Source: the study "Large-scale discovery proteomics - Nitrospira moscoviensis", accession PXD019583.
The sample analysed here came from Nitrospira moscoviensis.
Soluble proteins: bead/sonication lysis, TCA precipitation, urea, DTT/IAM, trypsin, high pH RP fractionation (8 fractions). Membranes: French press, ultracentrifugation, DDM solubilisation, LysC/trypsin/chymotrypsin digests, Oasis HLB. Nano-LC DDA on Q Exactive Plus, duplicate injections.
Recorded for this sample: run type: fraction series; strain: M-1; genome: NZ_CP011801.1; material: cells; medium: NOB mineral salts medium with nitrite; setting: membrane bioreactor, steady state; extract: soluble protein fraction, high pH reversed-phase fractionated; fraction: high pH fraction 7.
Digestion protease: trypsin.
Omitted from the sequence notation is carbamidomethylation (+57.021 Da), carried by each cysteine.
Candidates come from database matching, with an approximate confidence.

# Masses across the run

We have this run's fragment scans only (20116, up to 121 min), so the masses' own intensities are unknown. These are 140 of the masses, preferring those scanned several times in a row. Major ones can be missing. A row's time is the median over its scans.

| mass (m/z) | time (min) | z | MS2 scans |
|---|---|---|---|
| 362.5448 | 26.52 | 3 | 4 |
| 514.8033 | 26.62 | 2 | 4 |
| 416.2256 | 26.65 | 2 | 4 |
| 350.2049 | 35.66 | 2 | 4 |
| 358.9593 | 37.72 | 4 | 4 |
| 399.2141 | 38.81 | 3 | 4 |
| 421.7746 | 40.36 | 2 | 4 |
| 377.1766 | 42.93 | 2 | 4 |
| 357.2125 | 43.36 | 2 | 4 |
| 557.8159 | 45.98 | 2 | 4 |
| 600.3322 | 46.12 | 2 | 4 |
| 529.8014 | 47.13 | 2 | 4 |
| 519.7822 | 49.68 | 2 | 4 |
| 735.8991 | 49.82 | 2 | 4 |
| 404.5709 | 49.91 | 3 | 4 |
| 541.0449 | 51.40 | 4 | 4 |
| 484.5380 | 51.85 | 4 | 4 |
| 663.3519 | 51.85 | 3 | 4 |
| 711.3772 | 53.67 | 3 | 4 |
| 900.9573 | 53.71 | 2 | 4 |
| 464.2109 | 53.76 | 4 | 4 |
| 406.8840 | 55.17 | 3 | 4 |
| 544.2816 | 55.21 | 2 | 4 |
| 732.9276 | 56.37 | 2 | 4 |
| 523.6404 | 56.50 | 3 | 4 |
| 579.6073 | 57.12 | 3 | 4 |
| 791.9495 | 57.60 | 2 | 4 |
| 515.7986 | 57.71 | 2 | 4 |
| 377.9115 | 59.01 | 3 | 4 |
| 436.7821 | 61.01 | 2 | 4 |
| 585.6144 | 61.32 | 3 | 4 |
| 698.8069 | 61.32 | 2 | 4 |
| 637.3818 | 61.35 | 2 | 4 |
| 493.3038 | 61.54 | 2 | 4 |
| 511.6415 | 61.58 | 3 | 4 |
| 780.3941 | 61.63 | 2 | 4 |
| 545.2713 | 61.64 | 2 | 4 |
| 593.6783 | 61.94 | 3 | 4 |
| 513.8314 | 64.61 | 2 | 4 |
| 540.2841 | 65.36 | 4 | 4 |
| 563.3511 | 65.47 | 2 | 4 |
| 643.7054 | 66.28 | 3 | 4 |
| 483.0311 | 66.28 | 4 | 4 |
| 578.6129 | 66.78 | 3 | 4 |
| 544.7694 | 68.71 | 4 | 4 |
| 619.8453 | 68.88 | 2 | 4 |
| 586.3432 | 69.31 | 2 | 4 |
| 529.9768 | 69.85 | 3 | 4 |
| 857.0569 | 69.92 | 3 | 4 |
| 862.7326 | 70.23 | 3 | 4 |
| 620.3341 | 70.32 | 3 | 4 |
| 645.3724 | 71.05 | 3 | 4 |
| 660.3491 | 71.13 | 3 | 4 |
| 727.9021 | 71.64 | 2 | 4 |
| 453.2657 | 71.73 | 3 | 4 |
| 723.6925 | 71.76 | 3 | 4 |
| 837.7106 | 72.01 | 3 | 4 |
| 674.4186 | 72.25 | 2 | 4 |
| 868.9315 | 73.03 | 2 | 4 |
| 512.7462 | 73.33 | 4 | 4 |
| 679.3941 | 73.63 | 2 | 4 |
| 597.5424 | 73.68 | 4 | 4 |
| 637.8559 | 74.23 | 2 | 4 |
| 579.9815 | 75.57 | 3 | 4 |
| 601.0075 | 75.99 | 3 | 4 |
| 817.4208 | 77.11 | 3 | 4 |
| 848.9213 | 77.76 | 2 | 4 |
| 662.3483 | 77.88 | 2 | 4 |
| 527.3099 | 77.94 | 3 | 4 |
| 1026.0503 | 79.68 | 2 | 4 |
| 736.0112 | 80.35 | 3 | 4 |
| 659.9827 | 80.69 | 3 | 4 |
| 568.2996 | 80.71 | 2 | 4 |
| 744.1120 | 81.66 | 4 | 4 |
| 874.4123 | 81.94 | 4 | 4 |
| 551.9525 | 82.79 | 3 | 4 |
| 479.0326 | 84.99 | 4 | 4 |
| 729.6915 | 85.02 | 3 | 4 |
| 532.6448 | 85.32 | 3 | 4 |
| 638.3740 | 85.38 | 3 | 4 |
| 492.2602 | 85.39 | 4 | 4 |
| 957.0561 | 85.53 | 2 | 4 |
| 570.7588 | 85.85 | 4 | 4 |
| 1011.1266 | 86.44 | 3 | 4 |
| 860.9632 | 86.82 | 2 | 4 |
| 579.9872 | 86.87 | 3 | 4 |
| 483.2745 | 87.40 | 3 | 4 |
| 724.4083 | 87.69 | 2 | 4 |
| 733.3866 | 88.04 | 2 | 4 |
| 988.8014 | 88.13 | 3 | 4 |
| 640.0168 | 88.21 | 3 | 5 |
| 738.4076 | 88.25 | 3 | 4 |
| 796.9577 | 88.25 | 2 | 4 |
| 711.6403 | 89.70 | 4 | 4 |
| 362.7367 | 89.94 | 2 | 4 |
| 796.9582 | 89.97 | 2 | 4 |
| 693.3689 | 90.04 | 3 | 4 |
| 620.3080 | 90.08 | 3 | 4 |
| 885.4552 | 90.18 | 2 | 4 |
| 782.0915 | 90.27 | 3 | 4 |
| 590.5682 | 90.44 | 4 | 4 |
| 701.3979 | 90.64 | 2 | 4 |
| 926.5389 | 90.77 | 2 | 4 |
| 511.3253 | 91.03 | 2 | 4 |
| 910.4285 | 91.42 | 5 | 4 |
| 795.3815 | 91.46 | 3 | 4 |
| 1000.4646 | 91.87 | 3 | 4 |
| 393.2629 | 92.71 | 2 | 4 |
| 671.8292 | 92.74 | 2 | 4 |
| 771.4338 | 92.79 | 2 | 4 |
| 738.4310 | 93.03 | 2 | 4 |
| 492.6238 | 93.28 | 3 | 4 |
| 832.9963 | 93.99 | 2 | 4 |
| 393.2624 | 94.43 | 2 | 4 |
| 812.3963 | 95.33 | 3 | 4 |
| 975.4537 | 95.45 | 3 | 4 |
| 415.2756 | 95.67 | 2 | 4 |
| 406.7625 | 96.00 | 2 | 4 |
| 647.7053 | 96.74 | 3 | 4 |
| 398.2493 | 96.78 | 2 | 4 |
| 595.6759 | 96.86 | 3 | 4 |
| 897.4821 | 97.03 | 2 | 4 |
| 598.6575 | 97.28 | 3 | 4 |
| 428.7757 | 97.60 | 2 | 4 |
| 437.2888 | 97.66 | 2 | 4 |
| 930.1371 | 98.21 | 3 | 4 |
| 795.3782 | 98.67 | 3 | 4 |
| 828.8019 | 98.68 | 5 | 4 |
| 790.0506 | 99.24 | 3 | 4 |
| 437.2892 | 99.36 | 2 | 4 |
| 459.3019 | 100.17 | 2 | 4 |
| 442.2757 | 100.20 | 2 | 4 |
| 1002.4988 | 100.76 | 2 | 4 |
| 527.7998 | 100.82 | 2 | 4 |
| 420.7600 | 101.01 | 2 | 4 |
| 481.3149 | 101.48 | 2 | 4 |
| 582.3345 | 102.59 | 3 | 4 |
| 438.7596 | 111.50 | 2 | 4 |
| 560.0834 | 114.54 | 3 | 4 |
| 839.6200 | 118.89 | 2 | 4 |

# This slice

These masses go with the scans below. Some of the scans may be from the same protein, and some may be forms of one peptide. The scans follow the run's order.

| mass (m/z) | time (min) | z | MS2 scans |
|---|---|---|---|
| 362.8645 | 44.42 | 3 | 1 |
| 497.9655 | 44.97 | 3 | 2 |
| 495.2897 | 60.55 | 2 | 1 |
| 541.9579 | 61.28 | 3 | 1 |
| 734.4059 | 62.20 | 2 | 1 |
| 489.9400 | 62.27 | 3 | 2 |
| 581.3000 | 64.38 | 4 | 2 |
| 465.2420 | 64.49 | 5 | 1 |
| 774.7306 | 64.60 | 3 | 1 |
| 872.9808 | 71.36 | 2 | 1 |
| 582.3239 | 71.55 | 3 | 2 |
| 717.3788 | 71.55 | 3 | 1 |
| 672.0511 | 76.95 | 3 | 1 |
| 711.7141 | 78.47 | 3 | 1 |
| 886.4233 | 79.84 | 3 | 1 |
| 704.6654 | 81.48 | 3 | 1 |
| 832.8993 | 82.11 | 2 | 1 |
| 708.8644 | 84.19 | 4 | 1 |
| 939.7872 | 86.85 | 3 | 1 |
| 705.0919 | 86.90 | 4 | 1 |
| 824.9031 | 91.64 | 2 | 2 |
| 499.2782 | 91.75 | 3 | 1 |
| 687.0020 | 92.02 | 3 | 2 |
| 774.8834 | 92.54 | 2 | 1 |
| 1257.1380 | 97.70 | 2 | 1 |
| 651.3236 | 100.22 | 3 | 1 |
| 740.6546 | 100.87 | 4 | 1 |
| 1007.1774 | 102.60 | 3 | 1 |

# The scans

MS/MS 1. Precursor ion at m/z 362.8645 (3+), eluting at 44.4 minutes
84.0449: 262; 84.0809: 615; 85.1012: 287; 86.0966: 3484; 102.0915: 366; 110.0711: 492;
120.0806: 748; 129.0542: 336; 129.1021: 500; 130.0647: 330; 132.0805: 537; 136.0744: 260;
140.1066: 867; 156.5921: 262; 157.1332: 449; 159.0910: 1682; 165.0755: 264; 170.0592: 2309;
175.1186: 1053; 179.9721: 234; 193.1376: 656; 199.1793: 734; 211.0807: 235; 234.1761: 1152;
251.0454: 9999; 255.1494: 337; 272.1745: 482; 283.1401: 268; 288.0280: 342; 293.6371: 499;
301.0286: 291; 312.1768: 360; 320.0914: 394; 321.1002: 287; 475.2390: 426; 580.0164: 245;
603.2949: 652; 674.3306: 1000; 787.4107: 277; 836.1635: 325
Best match: WLLAQYHR - near certain
Assignments: 84.0449 is imm Q-NH3; 86.0966 is imm L/I; 110.0711 is imm H; 136.0744 is imm Y; 156.5921 is y2²⁺; 159.0910 is imm W; 175.1186 is y1; 272.1745 is a2; 293.6371 is y4-NH3²⁺; 312.1768 is y2; 475.2390 is y3; 603.2949 is y4; 674.3306 is y5; 787.4107 is y6

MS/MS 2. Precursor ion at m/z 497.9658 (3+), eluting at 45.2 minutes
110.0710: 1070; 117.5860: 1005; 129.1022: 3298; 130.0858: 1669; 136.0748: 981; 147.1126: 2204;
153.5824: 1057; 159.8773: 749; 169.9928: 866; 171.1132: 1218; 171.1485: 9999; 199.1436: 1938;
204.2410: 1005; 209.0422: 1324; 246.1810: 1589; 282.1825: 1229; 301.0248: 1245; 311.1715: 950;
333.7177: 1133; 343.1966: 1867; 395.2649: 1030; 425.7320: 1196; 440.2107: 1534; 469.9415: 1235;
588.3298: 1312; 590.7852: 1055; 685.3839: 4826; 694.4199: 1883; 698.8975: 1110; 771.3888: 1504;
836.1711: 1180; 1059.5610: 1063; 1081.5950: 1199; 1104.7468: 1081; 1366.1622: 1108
Best match: IGNKPIAIPGGVEVK - very likely
Assignments: 129.1022 is y1-H2O; 130.0858 is y1-NH3; 147.1126 is y1; 171.1132 is b2; 246.1810 is y2; 282.1825 is int. PIA; 311.1715 is int. PGGV; 343.1966 is y7²⁺; 395.2649 is int. PIAI; 440.2107 is int. PGGVE; 588.3298 is y6; 685.3839 is y7; 694.4199 is b7

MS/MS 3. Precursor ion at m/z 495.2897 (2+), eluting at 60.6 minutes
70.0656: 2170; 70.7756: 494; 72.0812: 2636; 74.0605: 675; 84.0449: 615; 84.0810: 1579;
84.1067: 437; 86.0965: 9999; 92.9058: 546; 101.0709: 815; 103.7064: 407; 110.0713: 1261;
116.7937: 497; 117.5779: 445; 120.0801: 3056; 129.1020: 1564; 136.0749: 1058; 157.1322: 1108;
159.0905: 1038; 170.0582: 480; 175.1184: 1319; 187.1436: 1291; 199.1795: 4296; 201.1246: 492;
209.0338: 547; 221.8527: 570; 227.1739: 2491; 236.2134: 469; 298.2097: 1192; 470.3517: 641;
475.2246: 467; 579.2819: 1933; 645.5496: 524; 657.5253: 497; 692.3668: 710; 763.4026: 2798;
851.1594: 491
Best match: LLAIGAFER - near certain
Assignments: 84.0449 is imm E-H2O; 86.0965 is imm L/I; 120.0801 is imm F; 175.1184 is y1; 199.1795 is a2; 227.1739 is b2; 298.2097 is b3; 579.2819 is y5; 692.3668 is y6; 763.4026 is y7

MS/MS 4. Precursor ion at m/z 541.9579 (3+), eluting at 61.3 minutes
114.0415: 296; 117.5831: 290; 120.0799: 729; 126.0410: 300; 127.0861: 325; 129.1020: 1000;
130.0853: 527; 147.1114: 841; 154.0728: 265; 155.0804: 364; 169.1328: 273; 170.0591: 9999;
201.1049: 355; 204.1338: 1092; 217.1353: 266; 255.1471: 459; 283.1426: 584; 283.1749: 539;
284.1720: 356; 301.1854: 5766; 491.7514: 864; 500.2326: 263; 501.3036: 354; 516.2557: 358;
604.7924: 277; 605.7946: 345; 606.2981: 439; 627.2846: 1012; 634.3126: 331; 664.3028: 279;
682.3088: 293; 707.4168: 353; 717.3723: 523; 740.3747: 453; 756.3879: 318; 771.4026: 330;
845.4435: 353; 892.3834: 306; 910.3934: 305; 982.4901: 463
Best match: HFDVQLIGGM[Oxidation]ILHK - very likely
Assignments: 120.0799 is imm F; 129.1020 is y1-H2O; 130.0853 is y1-NH3; 147.1114 is y1; 284.1720 is y2; 605.7946 is b11-NH3²⁺; 606.2981 is b11-NH3²⁺ 13C; 627.2846 is b5; 707.4168 is y7-CH4SO; 740.3747 is b6

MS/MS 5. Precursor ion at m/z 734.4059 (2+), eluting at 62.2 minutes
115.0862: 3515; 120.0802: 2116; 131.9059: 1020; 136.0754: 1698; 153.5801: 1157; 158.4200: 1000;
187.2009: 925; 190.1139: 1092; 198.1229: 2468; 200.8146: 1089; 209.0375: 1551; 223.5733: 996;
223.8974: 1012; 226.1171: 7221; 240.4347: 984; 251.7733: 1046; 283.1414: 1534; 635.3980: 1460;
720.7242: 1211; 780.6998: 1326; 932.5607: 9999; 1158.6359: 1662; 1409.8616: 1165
Best match: FYPQPSLPLIHR - toss-up
Assignments: 120.0802 is imm F; 136.0754 is imm Y; 283.1414 is a2; 635.3980 is y5; 932.5607 is y8

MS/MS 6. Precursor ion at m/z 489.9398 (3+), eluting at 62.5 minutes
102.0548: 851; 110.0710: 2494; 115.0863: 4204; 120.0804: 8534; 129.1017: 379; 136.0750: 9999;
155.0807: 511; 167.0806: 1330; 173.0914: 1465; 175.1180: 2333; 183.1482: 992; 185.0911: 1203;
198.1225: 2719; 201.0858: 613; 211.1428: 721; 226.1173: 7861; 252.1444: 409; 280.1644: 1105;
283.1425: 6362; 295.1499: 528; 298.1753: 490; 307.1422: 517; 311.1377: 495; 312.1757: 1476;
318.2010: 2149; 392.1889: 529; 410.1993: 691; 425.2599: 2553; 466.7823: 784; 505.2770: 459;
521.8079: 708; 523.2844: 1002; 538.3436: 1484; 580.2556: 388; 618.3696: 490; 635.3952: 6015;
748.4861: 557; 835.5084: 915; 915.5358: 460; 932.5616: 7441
Best match: FYPQPSLPLIHR - near certain
Assignments: 110.0710 is imm H; 120.0804 is imm F; 136.0750 is imm Y; 167.0806 is int. PS-H2O; 175.1180 is y1; 183.1482 is int. LP-CO; 185.0911 is int. PS; 198.1225 is int. PQ-CO; 211.1428 is int. LP; 226.1173 is int. PQ; 280.1644 is int. PSL-H2O; 283.1425 is a2; 295.1499 is y2-NH3; 298.1753 is int. PSL; 311.1377 is b2; 312.1757 is y2; 318.2010 is y5²⁺; 410.1993 is int. PQPS; 425.2599 is y3; 466.7823 is y8²⁺; 521.8079 is y9-H2O²⁺; 523.2844 is int. PQPSL; 538.3436 is y4; 618.3696 is y5-NH3; 635.3952 is y5; 748.4861 is y6; 835.5084 is y7; 915.5358 is y8-NH3; 932.5616 is y8

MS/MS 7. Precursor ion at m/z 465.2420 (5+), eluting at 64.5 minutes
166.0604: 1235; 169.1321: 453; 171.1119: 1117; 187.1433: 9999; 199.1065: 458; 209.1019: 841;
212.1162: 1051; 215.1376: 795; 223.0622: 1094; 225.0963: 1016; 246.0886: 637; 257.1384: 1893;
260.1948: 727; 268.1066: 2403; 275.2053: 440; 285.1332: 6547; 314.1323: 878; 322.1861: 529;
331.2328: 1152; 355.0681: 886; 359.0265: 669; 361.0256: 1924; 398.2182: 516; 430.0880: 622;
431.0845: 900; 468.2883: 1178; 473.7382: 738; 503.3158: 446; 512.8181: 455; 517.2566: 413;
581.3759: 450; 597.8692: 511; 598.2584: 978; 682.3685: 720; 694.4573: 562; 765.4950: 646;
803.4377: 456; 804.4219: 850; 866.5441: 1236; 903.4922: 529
Best match: TIFHPTDFSADSHTALIHALK - very likely
Assignments: 187.1433 is a2; 215.1376 is b2; 260.1948 is y2; 314.1323 is int. PTD; 322.1861 is int. IHA; 331.2328 is y3; 398.2182 is int. IFH; 468.2883 is y4; 581.3759 is y5; 682.3685 is y13²⁺; 694.4573 is y6; 765.4950 is y7; 866.5441 is y8

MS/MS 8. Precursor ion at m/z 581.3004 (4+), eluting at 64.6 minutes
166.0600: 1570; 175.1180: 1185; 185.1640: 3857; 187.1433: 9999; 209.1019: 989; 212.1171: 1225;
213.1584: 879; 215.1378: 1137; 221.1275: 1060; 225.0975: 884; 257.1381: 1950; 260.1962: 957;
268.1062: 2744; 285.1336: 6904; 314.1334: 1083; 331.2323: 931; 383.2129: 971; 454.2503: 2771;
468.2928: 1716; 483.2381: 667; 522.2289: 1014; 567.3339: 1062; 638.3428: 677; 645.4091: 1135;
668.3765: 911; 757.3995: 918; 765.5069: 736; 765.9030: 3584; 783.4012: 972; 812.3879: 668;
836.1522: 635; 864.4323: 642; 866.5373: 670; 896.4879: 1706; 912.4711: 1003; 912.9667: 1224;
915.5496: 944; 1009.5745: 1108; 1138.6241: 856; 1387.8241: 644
Same neutral mass as scan 7, in a different charge state and at about the same time. Shared peaks include scan 7's b2, y2, y3, y4, y7 and y8.
Best match: TIFHPTDFSADSHTALIHALK - very likely
Assignments: 187.1433 is a2; 215.1378 is b2; 260.1962 is y2; 314.1334 is int. PTD; 331.2323 is y3; 468.2928 is y4; 765.5069 is y7; 812.3879 is b7; 866.5373 is y8; 912.4711 is y17²⁺; 912.9667 is y17²⁺ 13C
Further peaks fit a co-eluting peptide: VLPGTHELLDTLAAHR, charge 3, m/z 581.65; its peaks: 175.1180 is y1; 213.1584 is b2; 383.2129 is y3; 454.2503 is y4; 567.3339 is y5; 668.3765 is y6; 896.4879 is y8; 1009.5745 is y9; 1138.6241 is y10

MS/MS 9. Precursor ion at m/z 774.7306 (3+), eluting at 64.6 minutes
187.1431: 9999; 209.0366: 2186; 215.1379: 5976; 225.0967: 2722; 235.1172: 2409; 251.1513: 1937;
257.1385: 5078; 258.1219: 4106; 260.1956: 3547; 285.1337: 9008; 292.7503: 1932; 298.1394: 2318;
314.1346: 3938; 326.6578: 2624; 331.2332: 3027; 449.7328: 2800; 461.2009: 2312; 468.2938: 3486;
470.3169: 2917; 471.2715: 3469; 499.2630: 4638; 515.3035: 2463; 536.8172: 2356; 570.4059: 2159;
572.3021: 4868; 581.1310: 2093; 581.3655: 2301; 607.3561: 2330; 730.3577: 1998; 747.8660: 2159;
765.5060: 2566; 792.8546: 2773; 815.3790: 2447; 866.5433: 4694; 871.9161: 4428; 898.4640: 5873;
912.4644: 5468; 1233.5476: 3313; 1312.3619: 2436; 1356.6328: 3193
Same neutral mass as scan 8, at another charge and at about the same time. The peaks in common include that scan's b2, y2, y3, y4, y8 and y17²⁺.
Best match: TIFHPTDFSADSHTALIHALK - very likely
Assignments: 187.1431 is a2; 215.1379 is b2; 260.1956 is y2; 314.1346 is int. PTD; 331.2332 is y3; 461.2009 is int. PTDF; 468.2938 is y4; 471.2715 is a4; 499.2630 is b4; 536.8172 is y10-H2O²⁺; 866.5433 is y8; 912.4644 is y17²⁺

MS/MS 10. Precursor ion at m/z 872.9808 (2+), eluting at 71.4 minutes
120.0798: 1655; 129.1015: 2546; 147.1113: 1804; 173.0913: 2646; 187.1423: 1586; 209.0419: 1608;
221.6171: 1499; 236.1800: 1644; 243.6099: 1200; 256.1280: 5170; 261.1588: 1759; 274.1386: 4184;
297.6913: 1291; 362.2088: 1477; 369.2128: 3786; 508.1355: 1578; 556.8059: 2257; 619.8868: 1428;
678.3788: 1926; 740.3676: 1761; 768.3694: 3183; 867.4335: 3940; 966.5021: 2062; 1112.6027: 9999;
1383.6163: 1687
Best match: TATLFVPTHVEGFVVK - very likely
Assignments: 120.0798 is imm F; 129.1015 is y1-H2O; 147.1113 is y1; 173.0913 is b2; 256.1280 is b3-H2O; 261.1588 is int. LF; 274.1386 is b3; 362.2088 is int. TLF; 369.2128 is b4-H2O; 556.8059 is y10²⁺; 678.3788 is y6; 1112.6027 is y10

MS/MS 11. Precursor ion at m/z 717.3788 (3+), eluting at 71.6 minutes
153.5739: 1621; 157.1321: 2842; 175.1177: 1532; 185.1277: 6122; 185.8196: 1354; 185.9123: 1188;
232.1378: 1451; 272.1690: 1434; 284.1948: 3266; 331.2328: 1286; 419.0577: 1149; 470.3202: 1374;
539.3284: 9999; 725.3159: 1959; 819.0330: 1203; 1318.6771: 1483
Best match: LAVLANGQLSMM[Oxidation]HIDPAVPR with an M+1 precursor - toss-up; LAVLANGQLSM[Oxidation]MHIDPAVPR with an M+1 precursor - toss-up
Assignments, taking the likeliest candidate: 157.1321 is a2; 175.1177 is y1; 185.1277 is b2; 272.1690 is y2; 284.1948 is b3; 539.3284 is y5; 1318.6771 is y12-CH4SO

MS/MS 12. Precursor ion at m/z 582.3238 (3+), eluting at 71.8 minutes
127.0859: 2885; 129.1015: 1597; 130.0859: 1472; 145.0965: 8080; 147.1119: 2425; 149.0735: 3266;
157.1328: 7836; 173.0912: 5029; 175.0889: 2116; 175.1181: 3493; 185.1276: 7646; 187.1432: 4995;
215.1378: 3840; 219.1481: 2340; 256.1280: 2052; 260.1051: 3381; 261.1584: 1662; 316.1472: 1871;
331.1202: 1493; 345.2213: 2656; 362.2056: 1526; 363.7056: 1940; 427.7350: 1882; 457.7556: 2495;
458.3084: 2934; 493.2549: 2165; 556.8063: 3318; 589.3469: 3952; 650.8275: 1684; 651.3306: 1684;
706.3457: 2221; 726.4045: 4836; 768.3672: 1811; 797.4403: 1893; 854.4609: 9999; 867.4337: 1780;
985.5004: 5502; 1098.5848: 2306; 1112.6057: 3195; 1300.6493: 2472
The same neutral mass as scan 10, in a different charge state and at about the same time. The peaks in common include scan 10's b2, y1, y10 and y10²⁺.
Best match: TATLFVPTHVEGFVVK - very likely
Assignments: 129.1015 is y1-H2O; 130.0859 is y1-NH3; 145.0965 is a2; 147.1119 is y1; 173.0912 is b2; 256.1280 is b3-H2O; 362.2056 is int. TLF; 457.7556 is y8²⁺; 556.8063 is y10²⁺; 1112.6057 is y10
Further peaks fit a co-eluting peptide: IAMQSDLMGAHMLGIR, charge 3, m/z 581.96; its peaks: 175.1181 is y1; 185.1276 is b2; 345.2213 is y3; 458.3084 is y4; 589.3469 is y5; 726.4045 is y6; 797.4403 is y7; 854.4609 is y8; 985.5004 is y9; 1098.5848 is y10; 1300.6493 is y12

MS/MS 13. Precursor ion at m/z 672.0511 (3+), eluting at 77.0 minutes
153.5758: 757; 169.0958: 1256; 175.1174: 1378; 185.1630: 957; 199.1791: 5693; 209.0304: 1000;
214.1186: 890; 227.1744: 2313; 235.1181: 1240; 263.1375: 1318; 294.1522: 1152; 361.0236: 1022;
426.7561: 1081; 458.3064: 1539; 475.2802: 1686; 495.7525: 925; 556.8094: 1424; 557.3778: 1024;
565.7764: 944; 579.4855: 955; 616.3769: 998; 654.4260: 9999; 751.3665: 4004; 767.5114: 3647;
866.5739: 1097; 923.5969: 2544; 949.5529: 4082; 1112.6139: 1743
Best match: VGHAGTLDPAATGVLPVLIGR - near certain
Assignments: 169.0958 is int. PA; 175.1174 is y1; 199.1791 is int. LI-CO; 227.1744 is int. LI; 294.1522 is b3; 458.3064 is y4; 495.7525 is b11²⁺; 557.3778 is y5; 565.7764 is b13-H2O²⁺; 654.4260 is y6; 751.3665 is b8; 767.5114 is y7; 866.5739 is y8; 923.5969 is y9

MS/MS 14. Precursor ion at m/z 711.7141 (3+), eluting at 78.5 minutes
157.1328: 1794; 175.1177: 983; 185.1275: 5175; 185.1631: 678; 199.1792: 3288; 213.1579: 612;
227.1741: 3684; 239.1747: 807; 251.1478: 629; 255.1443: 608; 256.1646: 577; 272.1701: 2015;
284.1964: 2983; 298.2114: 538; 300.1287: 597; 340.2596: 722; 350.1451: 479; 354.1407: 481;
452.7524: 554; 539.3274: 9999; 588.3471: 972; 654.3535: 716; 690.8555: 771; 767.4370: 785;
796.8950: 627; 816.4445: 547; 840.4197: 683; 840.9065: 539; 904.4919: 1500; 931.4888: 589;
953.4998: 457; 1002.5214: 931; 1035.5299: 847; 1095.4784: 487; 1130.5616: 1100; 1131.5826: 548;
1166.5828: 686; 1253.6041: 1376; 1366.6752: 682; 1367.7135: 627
Best match: LAVLANGQLSMMHIDPAVPR - near certain
Assignments: 157.1328 is a2; 175.1177 is y1; 185.1275 is b2; 185.1631 is int. VL-CO; 213.1579 is int. VL; 251.1478 is int. HI; 255.1443 is y2-NH3; 272.1701 is y2; 284.1964 is b3; 300.1287 is int. NGQ; 452.7524 is y8²⁺; 539.3274 is y5; 654.3535 is y6; 767.4370 is b8; 904.4919 is y8; 931.4888 is b18²⁺; 1035.5299 is y9; 1166.5828 is y10; 1253.6041 is y11; 1366.6752 is b13

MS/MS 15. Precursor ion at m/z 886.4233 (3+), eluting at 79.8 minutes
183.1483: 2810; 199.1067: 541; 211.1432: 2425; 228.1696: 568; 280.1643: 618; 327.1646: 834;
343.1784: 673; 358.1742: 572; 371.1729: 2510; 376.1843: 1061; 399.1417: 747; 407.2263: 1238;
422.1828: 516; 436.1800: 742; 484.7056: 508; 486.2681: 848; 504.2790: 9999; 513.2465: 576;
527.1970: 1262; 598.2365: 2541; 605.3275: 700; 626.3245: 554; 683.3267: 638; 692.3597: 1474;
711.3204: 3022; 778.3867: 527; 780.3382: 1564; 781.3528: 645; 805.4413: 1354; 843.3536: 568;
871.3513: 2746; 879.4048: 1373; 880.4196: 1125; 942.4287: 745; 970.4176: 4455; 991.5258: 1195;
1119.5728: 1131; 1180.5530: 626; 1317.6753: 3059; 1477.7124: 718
Best match: CTHQAICVPICPTGAWLSTPPYK - near certain
Assignments: 183.1483 is int. PI-CO; 199.1067 is int. PT; 211.1432 is int. PI; 327.1646 is int. PTGA; 358.1742 is int. PPY; 371.1729 is int. PIC; 399.1417 is b3; 407.2263 is y3; 436.1800 is b7²⁺; 486.2681 is y4-H2O; 504.2790 is y4; 513.2465 is int. PTGAW; 527.1970 is b4; 598.2365 is b5; 605.3275 is y5; 626.3245 is int. PTGAWL; 683.3267 is a6; 692.3597 is y6; 711.3204 is b6; 805.4413 is y7; 843.3536 is a7; 871.3513 is b7; 880.4196 is precursor-H2O³⁺; 942.4287 is a8; 970.4176 is b8; 991.5258 is y8; 1119.5728 is y10; 1180.5530 is b10; 1317.6753 is y12; 1477.7124 is y13

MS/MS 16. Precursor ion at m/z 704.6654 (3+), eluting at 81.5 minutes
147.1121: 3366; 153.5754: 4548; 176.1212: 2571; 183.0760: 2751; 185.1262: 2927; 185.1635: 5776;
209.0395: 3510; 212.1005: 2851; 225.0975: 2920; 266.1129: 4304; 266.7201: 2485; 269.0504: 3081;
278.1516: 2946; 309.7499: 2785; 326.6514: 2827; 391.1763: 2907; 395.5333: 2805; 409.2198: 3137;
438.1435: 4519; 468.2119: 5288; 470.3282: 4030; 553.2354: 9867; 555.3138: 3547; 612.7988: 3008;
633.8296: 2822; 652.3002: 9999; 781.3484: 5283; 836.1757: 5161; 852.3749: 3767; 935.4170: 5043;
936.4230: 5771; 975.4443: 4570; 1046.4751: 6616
Best match: HSEQAVEATIAFCNYIMK - near certain
Assignments: 147.1121 is y1; 185.1262 is int. IA; 225.0975 is b2; 278.1516 is y2; 326.6514 is b6²⁺; 391.1763 is b7²⁺; 438.1435 is int. CNY; 468.2119 is b9-H2O²⁺; 553.2354 is b5; 652.3002 is b6; 781.3484 is b7; 852.3749 is b8; 935.4170 is b9-H2O; 936.4230 is b9-H2O 13C; 975.4443 is y7; 1046.4751 is y8

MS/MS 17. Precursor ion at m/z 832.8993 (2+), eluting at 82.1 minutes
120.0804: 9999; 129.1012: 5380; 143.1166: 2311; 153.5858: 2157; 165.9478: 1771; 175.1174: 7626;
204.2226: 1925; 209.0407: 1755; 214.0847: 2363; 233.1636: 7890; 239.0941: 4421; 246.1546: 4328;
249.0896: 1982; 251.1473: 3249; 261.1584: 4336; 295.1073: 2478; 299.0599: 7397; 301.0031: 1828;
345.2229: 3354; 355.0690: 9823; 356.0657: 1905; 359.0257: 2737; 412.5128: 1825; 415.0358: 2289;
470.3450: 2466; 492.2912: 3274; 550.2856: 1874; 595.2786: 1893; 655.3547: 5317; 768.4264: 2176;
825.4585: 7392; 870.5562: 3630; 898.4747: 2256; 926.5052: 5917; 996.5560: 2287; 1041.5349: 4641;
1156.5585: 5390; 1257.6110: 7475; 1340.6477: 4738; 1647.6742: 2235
Best match: LFM[Oxidation]TDDTGLYFVAR - near certain
Assignments: 120.0804 is imm F; 175.1174 is y1; 233.1636 is a2; 246.1546 is y2; 249.0896 is int. M[Oxidation]T; 261.1584 is b2; 295.1073 is int. FM[Oxidation]; 345.2229 is y3; 492.2912 is y4; 655.3547 is y5; 825.4585 is y7; 926.5052 is y8; 1041.5349 is y9; 1156.5585 is y10; 1257.6110 is y11; 1340.6477 is y12-CH4SO

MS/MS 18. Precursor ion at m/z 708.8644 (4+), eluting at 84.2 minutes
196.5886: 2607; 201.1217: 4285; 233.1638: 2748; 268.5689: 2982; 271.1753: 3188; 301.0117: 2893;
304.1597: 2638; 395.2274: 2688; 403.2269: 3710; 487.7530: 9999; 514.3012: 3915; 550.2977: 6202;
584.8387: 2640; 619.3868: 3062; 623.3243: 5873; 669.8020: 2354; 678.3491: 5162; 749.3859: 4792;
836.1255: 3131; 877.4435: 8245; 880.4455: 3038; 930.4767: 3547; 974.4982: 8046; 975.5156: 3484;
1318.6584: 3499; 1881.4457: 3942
Best match: KAALFADYTAQHPPSLFPGAAQFVER - very likely
Assignments: 201.1217 is int. SL; 271.1753 is b3; 304.1597 is y2; 395.2274 is int. PPSL; 403.2269 is y3; 487.7530 is y9²⁺; 514.3012 is b5-NH3; 550.2977 is y4; 678.3491 is y5; 749.3859 is y6; 877.4435 is y8; 880.4455 is b8; 974.4982 is y9

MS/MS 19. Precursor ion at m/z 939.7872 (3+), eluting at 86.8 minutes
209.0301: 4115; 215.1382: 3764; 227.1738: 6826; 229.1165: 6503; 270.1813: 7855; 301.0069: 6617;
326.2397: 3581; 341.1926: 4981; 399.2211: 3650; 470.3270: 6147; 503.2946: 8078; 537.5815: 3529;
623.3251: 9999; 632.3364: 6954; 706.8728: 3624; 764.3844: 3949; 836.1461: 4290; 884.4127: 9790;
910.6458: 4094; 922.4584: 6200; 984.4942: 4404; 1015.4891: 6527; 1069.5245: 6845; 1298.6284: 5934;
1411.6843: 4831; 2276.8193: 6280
Best match: GLVEMMQGQFGLDITQGKHDEGASLR - very likely
Assignments: 270.1813 is b3; 399.2211 is b4; 503.2946 is y5; 632.3364 is y6; 884.4127 is y8; 922.4584 is y17²⁺; 1069.5245 is y10; 1298.6284 is y12

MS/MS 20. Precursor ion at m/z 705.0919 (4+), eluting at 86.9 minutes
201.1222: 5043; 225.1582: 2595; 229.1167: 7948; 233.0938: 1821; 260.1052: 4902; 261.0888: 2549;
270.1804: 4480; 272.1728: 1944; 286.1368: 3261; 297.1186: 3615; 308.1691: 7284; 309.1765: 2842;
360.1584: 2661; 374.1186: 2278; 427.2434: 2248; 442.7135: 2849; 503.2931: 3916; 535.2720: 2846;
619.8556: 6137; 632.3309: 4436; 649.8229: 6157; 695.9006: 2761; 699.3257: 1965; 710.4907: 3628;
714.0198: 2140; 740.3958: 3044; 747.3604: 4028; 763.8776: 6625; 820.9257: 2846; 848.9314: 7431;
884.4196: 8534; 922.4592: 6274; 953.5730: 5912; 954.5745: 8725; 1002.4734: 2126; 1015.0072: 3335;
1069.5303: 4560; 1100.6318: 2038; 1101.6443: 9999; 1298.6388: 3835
The same neutral mass as scan 19, in a different charge state and at about the same time. The peaks in common include that scan's b3, y5, y6, y8, y10, y12 and y17²⁺.
Best match: GLVEMMQGQFGLDITQGKHDEGASLR - very likely
Assignments: 201.1222 is int. SL; 229.1167 is int. VE; 233.0938 is int. EM-CO; 260.1052 is int. MQ; 261.0888 is int. EM; 270.1804 is b3; 286.1368 is int. GLD; 360.1584 is int. VEM; 442.7135 is y8²⁺; 503.2931 is y5; 535.2720 is y10²⁺; 632.3309 is y6; 649.8229 is y12²⁺; 747.3604 is y7; 763.8776 is y14²⁺; 848.9314 is y16²⁺; 884.4196 is y8; 922.4592 is y17²⁺; 1015.0072 is y19²⁺; 1069.5303 is y10; 1298.6388 is y12

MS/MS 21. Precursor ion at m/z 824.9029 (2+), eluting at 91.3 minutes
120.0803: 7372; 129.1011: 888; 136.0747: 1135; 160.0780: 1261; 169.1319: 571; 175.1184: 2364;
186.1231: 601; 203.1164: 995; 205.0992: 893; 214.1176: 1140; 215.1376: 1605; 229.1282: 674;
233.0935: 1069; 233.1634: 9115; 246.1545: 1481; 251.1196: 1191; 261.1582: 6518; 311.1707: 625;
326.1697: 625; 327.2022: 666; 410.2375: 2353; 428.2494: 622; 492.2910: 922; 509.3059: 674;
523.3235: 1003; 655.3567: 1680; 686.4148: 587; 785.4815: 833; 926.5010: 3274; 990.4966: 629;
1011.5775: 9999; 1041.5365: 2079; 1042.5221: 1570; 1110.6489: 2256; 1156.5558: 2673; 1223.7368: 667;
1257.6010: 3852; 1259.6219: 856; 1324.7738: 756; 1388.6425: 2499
Compared with scan 17, this peptide measures about 15.99 Da lighter. Recurring here: scan 17's y1, y2, y4, y5, y8, y9, y10 and y11.
Best match: LFMTDDTGLYFVAR - near certain
Assignments: 120.0803 is imm F; 136.0747 is imm Y; 175.1184 is y1; 205.0992 is int. MT-CO; 229.1282 is y2-NH3; 233.0935 is int. MT; 233.1634 is a2; 246.1545 is y2; 261.1582 is b2; 492.2910 is y4; 655.3567 is y5; 926.5010 is y8; 1041.5365 is y9; 1156.5558 is y10; 1257.6010 is y11; 1388.6425 is y12

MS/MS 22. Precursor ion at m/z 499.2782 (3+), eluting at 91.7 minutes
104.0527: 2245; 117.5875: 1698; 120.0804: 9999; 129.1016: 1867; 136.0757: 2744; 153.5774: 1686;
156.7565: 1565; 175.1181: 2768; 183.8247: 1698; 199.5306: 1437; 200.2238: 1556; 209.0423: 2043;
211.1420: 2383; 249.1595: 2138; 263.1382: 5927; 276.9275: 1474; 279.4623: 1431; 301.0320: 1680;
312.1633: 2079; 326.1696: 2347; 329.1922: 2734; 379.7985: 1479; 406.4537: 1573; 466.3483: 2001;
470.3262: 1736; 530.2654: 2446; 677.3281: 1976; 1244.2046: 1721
Best match: APLPLDVLFSNPGR - likely
Assignments: 120.0804 is imm F; 175.1181 is y1; 312.1633 is y3-NH3; 326.1696 is int. PLD; 329.1922 is y3; 530.2654 is y5; 677.3281 is y6

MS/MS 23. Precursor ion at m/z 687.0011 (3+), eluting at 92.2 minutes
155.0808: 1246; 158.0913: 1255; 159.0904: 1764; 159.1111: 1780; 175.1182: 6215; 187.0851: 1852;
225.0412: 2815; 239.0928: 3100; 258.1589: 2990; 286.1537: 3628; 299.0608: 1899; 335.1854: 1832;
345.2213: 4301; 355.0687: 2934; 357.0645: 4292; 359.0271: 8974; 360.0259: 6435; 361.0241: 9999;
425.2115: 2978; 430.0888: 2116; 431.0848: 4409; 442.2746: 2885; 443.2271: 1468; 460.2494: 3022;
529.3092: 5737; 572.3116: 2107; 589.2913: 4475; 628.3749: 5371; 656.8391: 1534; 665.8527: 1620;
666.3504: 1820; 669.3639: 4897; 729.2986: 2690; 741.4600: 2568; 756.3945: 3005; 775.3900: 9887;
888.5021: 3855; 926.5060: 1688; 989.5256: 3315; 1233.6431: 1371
Best match: VWEGPCPPFTLSVEDAVR - near certain
Assignments: 158.0913 is y1-NH3; 159.0904 is imm W; 175.1182 is y1; 258.1589 is a2; 286.1537 is b2; 345.2213 is y3; 443.2271 is y4-NH3; 460.2494 is y4; 589.2913 is y5; 656.8391 is y12-H2O²⁺; 665.8527 is y12²⁺; 666.3504 is y12²⁺ 13C; 729.2986 is b6; 775.3900 is y7; 989.5256 is y9; 1233.6431 is y11
Further peaks fit a co-eluting peptide: ATEQGEVGDTALFLVSPLGR, charge 3, m/z 687.36; its peaks: 442.2746 is y4; 529.3092 is y5; 628.3749 is y6; 741.4600 is y7

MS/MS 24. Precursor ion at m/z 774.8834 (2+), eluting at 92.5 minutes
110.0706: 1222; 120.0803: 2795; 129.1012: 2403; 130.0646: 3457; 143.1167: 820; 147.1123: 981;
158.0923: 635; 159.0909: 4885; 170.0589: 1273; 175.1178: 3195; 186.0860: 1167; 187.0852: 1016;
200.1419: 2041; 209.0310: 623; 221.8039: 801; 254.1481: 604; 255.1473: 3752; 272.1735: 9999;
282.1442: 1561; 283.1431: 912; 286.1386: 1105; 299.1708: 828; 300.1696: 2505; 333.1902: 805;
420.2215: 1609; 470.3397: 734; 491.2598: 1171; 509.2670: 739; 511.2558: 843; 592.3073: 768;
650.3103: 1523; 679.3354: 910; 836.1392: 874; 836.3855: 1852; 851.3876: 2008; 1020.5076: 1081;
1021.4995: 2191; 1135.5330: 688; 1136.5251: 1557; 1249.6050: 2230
Best match: WLLDGLGDSTASWK - near certain
Assignments: 129.1012 is y1-H2O; 147.1123 is y1; 159.0909 is imm W; 272.1735 is a2; 286.1386 is int. LDG; 300.1696 is b2; 333.1902 is y2; 420.2215 is y3; 491.2598 is y4; 511.2558 is y10²⁺; 592.3073 is y5; 679.3354 is y6; 851.3876 is y8; 1021.4995 is y10; 1136.5251 is y11; 1249.6050 is y12
Further peaks fit a co-eluting peptide: QGLLDALWGSTTER, charge 2, m/z 773.89; its peaks: 175.1178 is y1; 186.0860 is b2; 299.1708 is b3; 650.3103 is y6; 836.3855 is y7; 1020.5076 is y9; 1135.5330 is y10

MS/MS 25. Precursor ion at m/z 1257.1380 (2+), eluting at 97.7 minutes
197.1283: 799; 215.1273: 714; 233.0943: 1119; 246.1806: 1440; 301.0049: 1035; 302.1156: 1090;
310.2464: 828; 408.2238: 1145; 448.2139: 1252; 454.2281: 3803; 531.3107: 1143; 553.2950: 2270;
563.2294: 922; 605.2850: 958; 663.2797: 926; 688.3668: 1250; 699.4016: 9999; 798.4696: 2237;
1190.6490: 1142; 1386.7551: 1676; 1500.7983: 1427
Best match: TMSFNVGYINPVTYQVPAGIDVK - very likely
Assignments: 197.1283 is int. PV; 233.0943 is b2; 246.1806 is y2; 302.1156 is b3-H2O; 448.2139 is int. SFNV; 454.2281 is int. PAGID; 531.3107 is y5; 553.2950 is int. PAGIDV; 563.2294 is b5-H2O; 663.2797 is b6-NH3; 688.3668 is int. PVTYQV; 699.4016 is y7; 798.4696 is y8; 1386.7551 is y13; 1500.7983 is y14

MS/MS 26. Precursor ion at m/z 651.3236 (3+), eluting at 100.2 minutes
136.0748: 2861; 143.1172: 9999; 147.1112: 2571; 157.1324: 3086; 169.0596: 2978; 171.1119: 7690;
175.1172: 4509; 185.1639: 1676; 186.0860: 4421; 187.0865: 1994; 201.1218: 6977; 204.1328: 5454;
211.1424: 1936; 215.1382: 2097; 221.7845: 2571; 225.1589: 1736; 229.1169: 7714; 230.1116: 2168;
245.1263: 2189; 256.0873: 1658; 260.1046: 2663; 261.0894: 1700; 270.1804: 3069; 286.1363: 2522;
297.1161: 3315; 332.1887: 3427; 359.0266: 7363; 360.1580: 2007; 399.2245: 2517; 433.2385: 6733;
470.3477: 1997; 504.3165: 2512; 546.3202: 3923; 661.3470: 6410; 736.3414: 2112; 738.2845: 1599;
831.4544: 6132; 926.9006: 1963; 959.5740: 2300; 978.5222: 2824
Compared with scan 19, this peptide measures about 865.39 Da lighter. Shared peaks include that scan's b3 and b4. Shifted by that mass: that scan's y10 to 204.1328 (y2 here), y12 to 433.2385 (y4 here).
Best match: GLVEMMQGQFGLDITQGK - near certain
Assignments: 143.1172 is a2; 147.1112 is y1; 171.1119 is b2; 186.0860 is int. QG; 201.1218 is int. VE-CO; 204.1328 is y2; 215.1382 is int. IT; 229.1169 is int. VE; 230.1116 is int. TQ; 260.1046 is int. MQ; 261.0894 is int. EM; 270.1804 is b3; 286.1363 is int. GLD; 332.1887 is y3; 360.1580 is int. VEM; 399.2245 is b4; 433.2385 is y4; 546.3202 is y5; 661.3470 is y6; 831.4544 is y8; 978.5222 is y9

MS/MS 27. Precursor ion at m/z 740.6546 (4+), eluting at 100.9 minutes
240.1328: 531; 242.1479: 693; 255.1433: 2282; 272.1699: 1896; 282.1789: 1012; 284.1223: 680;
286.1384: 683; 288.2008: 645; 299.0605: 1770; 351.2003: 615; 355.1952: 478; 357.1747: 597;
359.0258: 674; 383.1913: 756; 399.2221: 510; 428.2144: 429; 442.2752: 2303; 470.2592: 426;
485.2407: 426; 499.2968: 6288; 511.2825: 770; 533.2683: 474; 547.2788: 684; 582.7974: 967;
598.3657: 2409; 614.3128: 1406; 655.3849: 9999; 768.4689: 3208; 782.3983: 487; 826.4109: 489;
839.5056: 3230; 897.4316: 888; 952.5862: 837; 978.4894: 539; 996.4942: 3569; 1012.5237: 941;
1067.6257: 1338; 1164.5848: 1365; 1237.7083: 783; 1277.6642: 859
Best match: LGADEKPADVPAISTGSLGLDIALGVGGLPR - near certain
Assignments: 242.1479 is b3; 255.1433 is y2-NH3; 272.1699 is y2; 282.1789 is int. PAI; 284.1223 is int. PAD; 286.1384 is int. ADV; 355.1952 is int. EKP; 357.1747 is b4; 383.1913 is b8-NH3²⁺; 399.2221 is int. LGLD; 442.2752 is y4; 470.2592 is int. PAIST; 499.2968 is y5; 547.2788 is b11²⁺; 582.7974 is b12²⁺; 598.3657 is y6; 614.3128 is b6; 655.3849 is y7; 768.4689 is y8; 782.3983 is b8; 839.5056 is y9; 897.4316 is b9; 952.5862 is y10; 978.4894 is b10-H2O; 996.4942 is b10; 1067.6257 is y11; 1164.5848 is b12; 1237.7083 is y13; 1277.6642 is b13

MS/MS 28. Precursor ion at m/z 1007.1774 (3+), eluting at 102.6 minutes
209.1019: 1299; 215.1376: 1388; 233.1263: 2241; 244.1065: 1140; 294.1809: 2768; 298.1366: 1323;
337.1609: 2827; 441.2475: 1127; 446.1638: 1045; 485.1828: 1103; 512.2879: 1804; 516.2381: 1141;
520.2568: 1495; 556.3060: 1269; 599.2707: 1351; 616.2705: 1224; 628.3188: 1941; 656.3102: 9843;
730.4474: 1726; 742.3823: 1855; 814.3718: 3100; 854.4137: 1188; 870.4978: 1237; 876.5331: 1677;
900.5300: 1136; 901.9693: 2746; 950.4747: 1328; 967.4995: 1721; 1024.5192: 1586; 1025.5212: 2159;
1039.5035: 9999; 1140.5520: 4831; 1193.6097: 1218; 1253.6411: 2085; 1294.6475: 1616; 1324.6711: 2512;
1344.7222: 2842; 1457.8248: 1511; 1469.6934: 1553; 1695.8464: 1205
Best match: AHQYGVPTIGWGSDILALTPAETEAFFK - near certain
Assignments: 209.1019 is b2; 215.1376 is int. TI; 244.1065 is int. GW; 294.1809 is y2; 298.1366 is int. PAE; 337.1609 is b3; 441.2475 is y3; 446.1638 is int. WGSD; 512.2879 is y4; 520.2568 is y9²⁺; 628.3188 is a6; 656.3102 is b6; 742.3823 is y6; 854.4137 is b8; 950.4747 is b9-NH3; 967.4995 is b9; 1024.5192 is b10; 1039.5035 is y9; 1140.5520 is y10; 1253.6411 is y11; 1324.6711 is y12; 1469.6934 is b14; 1695.8464 is b16

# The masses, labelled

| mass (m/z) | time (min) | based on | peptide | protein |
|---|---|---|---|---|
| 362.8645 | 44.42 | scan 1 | WLLAQYHR | Putative Transcriptional regulator, Crp/Fnr family (A0A0K2GFE2) |
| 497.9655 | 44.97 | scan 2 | IGNKPIAIPGGVEVK | rplF |
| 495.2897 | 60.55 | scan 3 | LLAIGAFER | truB |
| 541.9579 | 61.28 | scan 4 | HFDVQLIGGM[Oxidation]ILHK | secA |
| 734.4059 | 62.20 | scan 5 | FYPQPSLPLIHR (uncertain) | Uncharacterized protein (A0A0K2G7Q4), if the peptide is right |
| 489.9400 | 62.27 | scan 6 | FYPQPSLPLIHR | Uncharacterized protein (A0A0K2G7Q4) |
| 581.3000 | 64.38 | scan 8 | TIFHPTDFSADSHTALIHALK | Putative Universal stress protein (A0A0K2G9E5) |
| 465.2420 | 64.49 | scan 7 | TIFHPTDFSADSHTALIHALK | Putative Universal stress protein (A0A0K2G9E5) |
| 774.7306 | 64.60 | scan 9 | TIFHPTDFSADSHTALIHALK | Putative Universal stress protein (A0A0K2G9E5) |
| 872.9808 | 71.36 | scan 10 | TATLFVPTHVEGFVVK | Putative Universal stress protein (A0A0K2G9E5) |
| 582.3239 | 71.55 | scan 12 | TATLFVPTHVEGFVVK | Putative Universal stress protein (A0A0K2G9E5) |
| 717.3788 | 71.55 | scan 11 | LAVLANGQLSMM[Oxidation]HIDPAVPR with an M+1 precursor (site uncertain) | Putative Universal stress protein (A0A0K2G9E5) |
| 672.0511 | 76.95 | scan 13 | VGHAGTLDPAATGVLPVLIGR | truB |
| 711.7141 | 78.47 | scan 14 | LAVLANGQLSMMHIDPAVPR | Putative Universal stress protein (A0A0K2G9E5) |
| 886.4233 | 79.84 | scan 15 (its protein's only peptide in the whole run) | CTHQAICVPICPTGAWLSTPPYK | 4Fe-4S ferredoxin-type domain-containing protein (A0A0K2G9B8) (rests on one peptide) |
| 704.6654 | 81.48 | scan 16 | HSEQAVEATIAFCNYIMK | Uncharacterized protein (A0A0K2G7Q4) |
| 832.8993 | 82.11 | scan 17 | LFM[Oxidation]TDDTGLYFVAR | Uncharacterized protein (A0A0K2G7Q4) |
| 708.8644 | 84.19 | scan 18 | KAALFADYTAQHPPSLFPGAAQFVER | Putative beta-phosphoglucomutase (A0A0K2GIX6) |
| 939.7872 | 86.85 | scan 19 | GLVEMMQGQFGLDITQGKHDEGASLR | secA |
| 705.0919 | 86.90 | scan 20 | GLVEMMQGQFGLDITQGKHDEGASLR | secA |
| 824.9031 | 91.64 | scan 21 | LFMTDDTGLYFVAR | Uncharacterized protein (A0A0K2G7Q4) |
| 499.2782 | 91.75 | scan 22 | APLPLDVLFSNPGR (uncertain) | Putative beta-phosphoglucomutase (A0A0K2GIX6), if the peptide is right |
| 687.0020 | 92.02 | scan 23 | VWEGPCPPFTLSVEDAVR | Uncharacterized protein (A0A0K2G7Q4) |
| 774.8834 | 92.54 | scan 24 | WLLDGLGDSTASWK | Phosphodiesterase/alkaline phosphatase D (A0A0K2G8U6) |
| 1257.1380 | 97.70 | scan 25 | TMSFNVGYINPVTYQVPAGIDVK | rplF |
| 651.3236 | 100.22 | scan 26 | GLVEMMQGQFGLDITQGK | secA |
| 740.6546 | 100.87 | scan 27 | LGADEKPADVPAISTGSLGLDIALGVGGLPR | recA |
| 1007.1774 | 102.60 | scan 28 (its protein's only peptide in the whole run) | AHQYGVPTIGWGSDILALTPAETEAFFK | Putative Peptidase M16 (A0A0K2GJ59) (rests on one peptide) |

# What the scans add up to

- Scans 2 and 25: 2 peptides of Large ribosomal subunit protein uL6 (rplF, A0A0K2G9V7). These scans cover residues 4-18 and 102-124 of its 178 residues.
- Scans 3 and 13: 2 peptides of tRNA pseudouridine synthase B (truB, A0A0K2GIZ8). These scans cover residues 51-71 and 298-306 of its 325 residues.
- Scans 4, 19, 20 and 26: 3 peptides of Protein translocase subunit SecA (secA, A0A0K2G7Q5). These scans cover residues 83-96 and 714-739 of its 907 residues.
- Scans 6, 16, 17, 21 and 23: 4 peptides of Uncharacterized protein (NITMOv2_0519, A0A0K2G7Q4). These scans cover residues 109-122, 305-322, 355-372 and 403-414 of its 438 residues. Scan 5 may belong here too.
- Scans 7, 8, 9, 10, 11, 12 and 14: 3 peptides of Putative Universal stress protein (NITMOv2_1043, A0A0K2G9E5). These scans cover residues 12-52 and 141-156 of its 281 residues.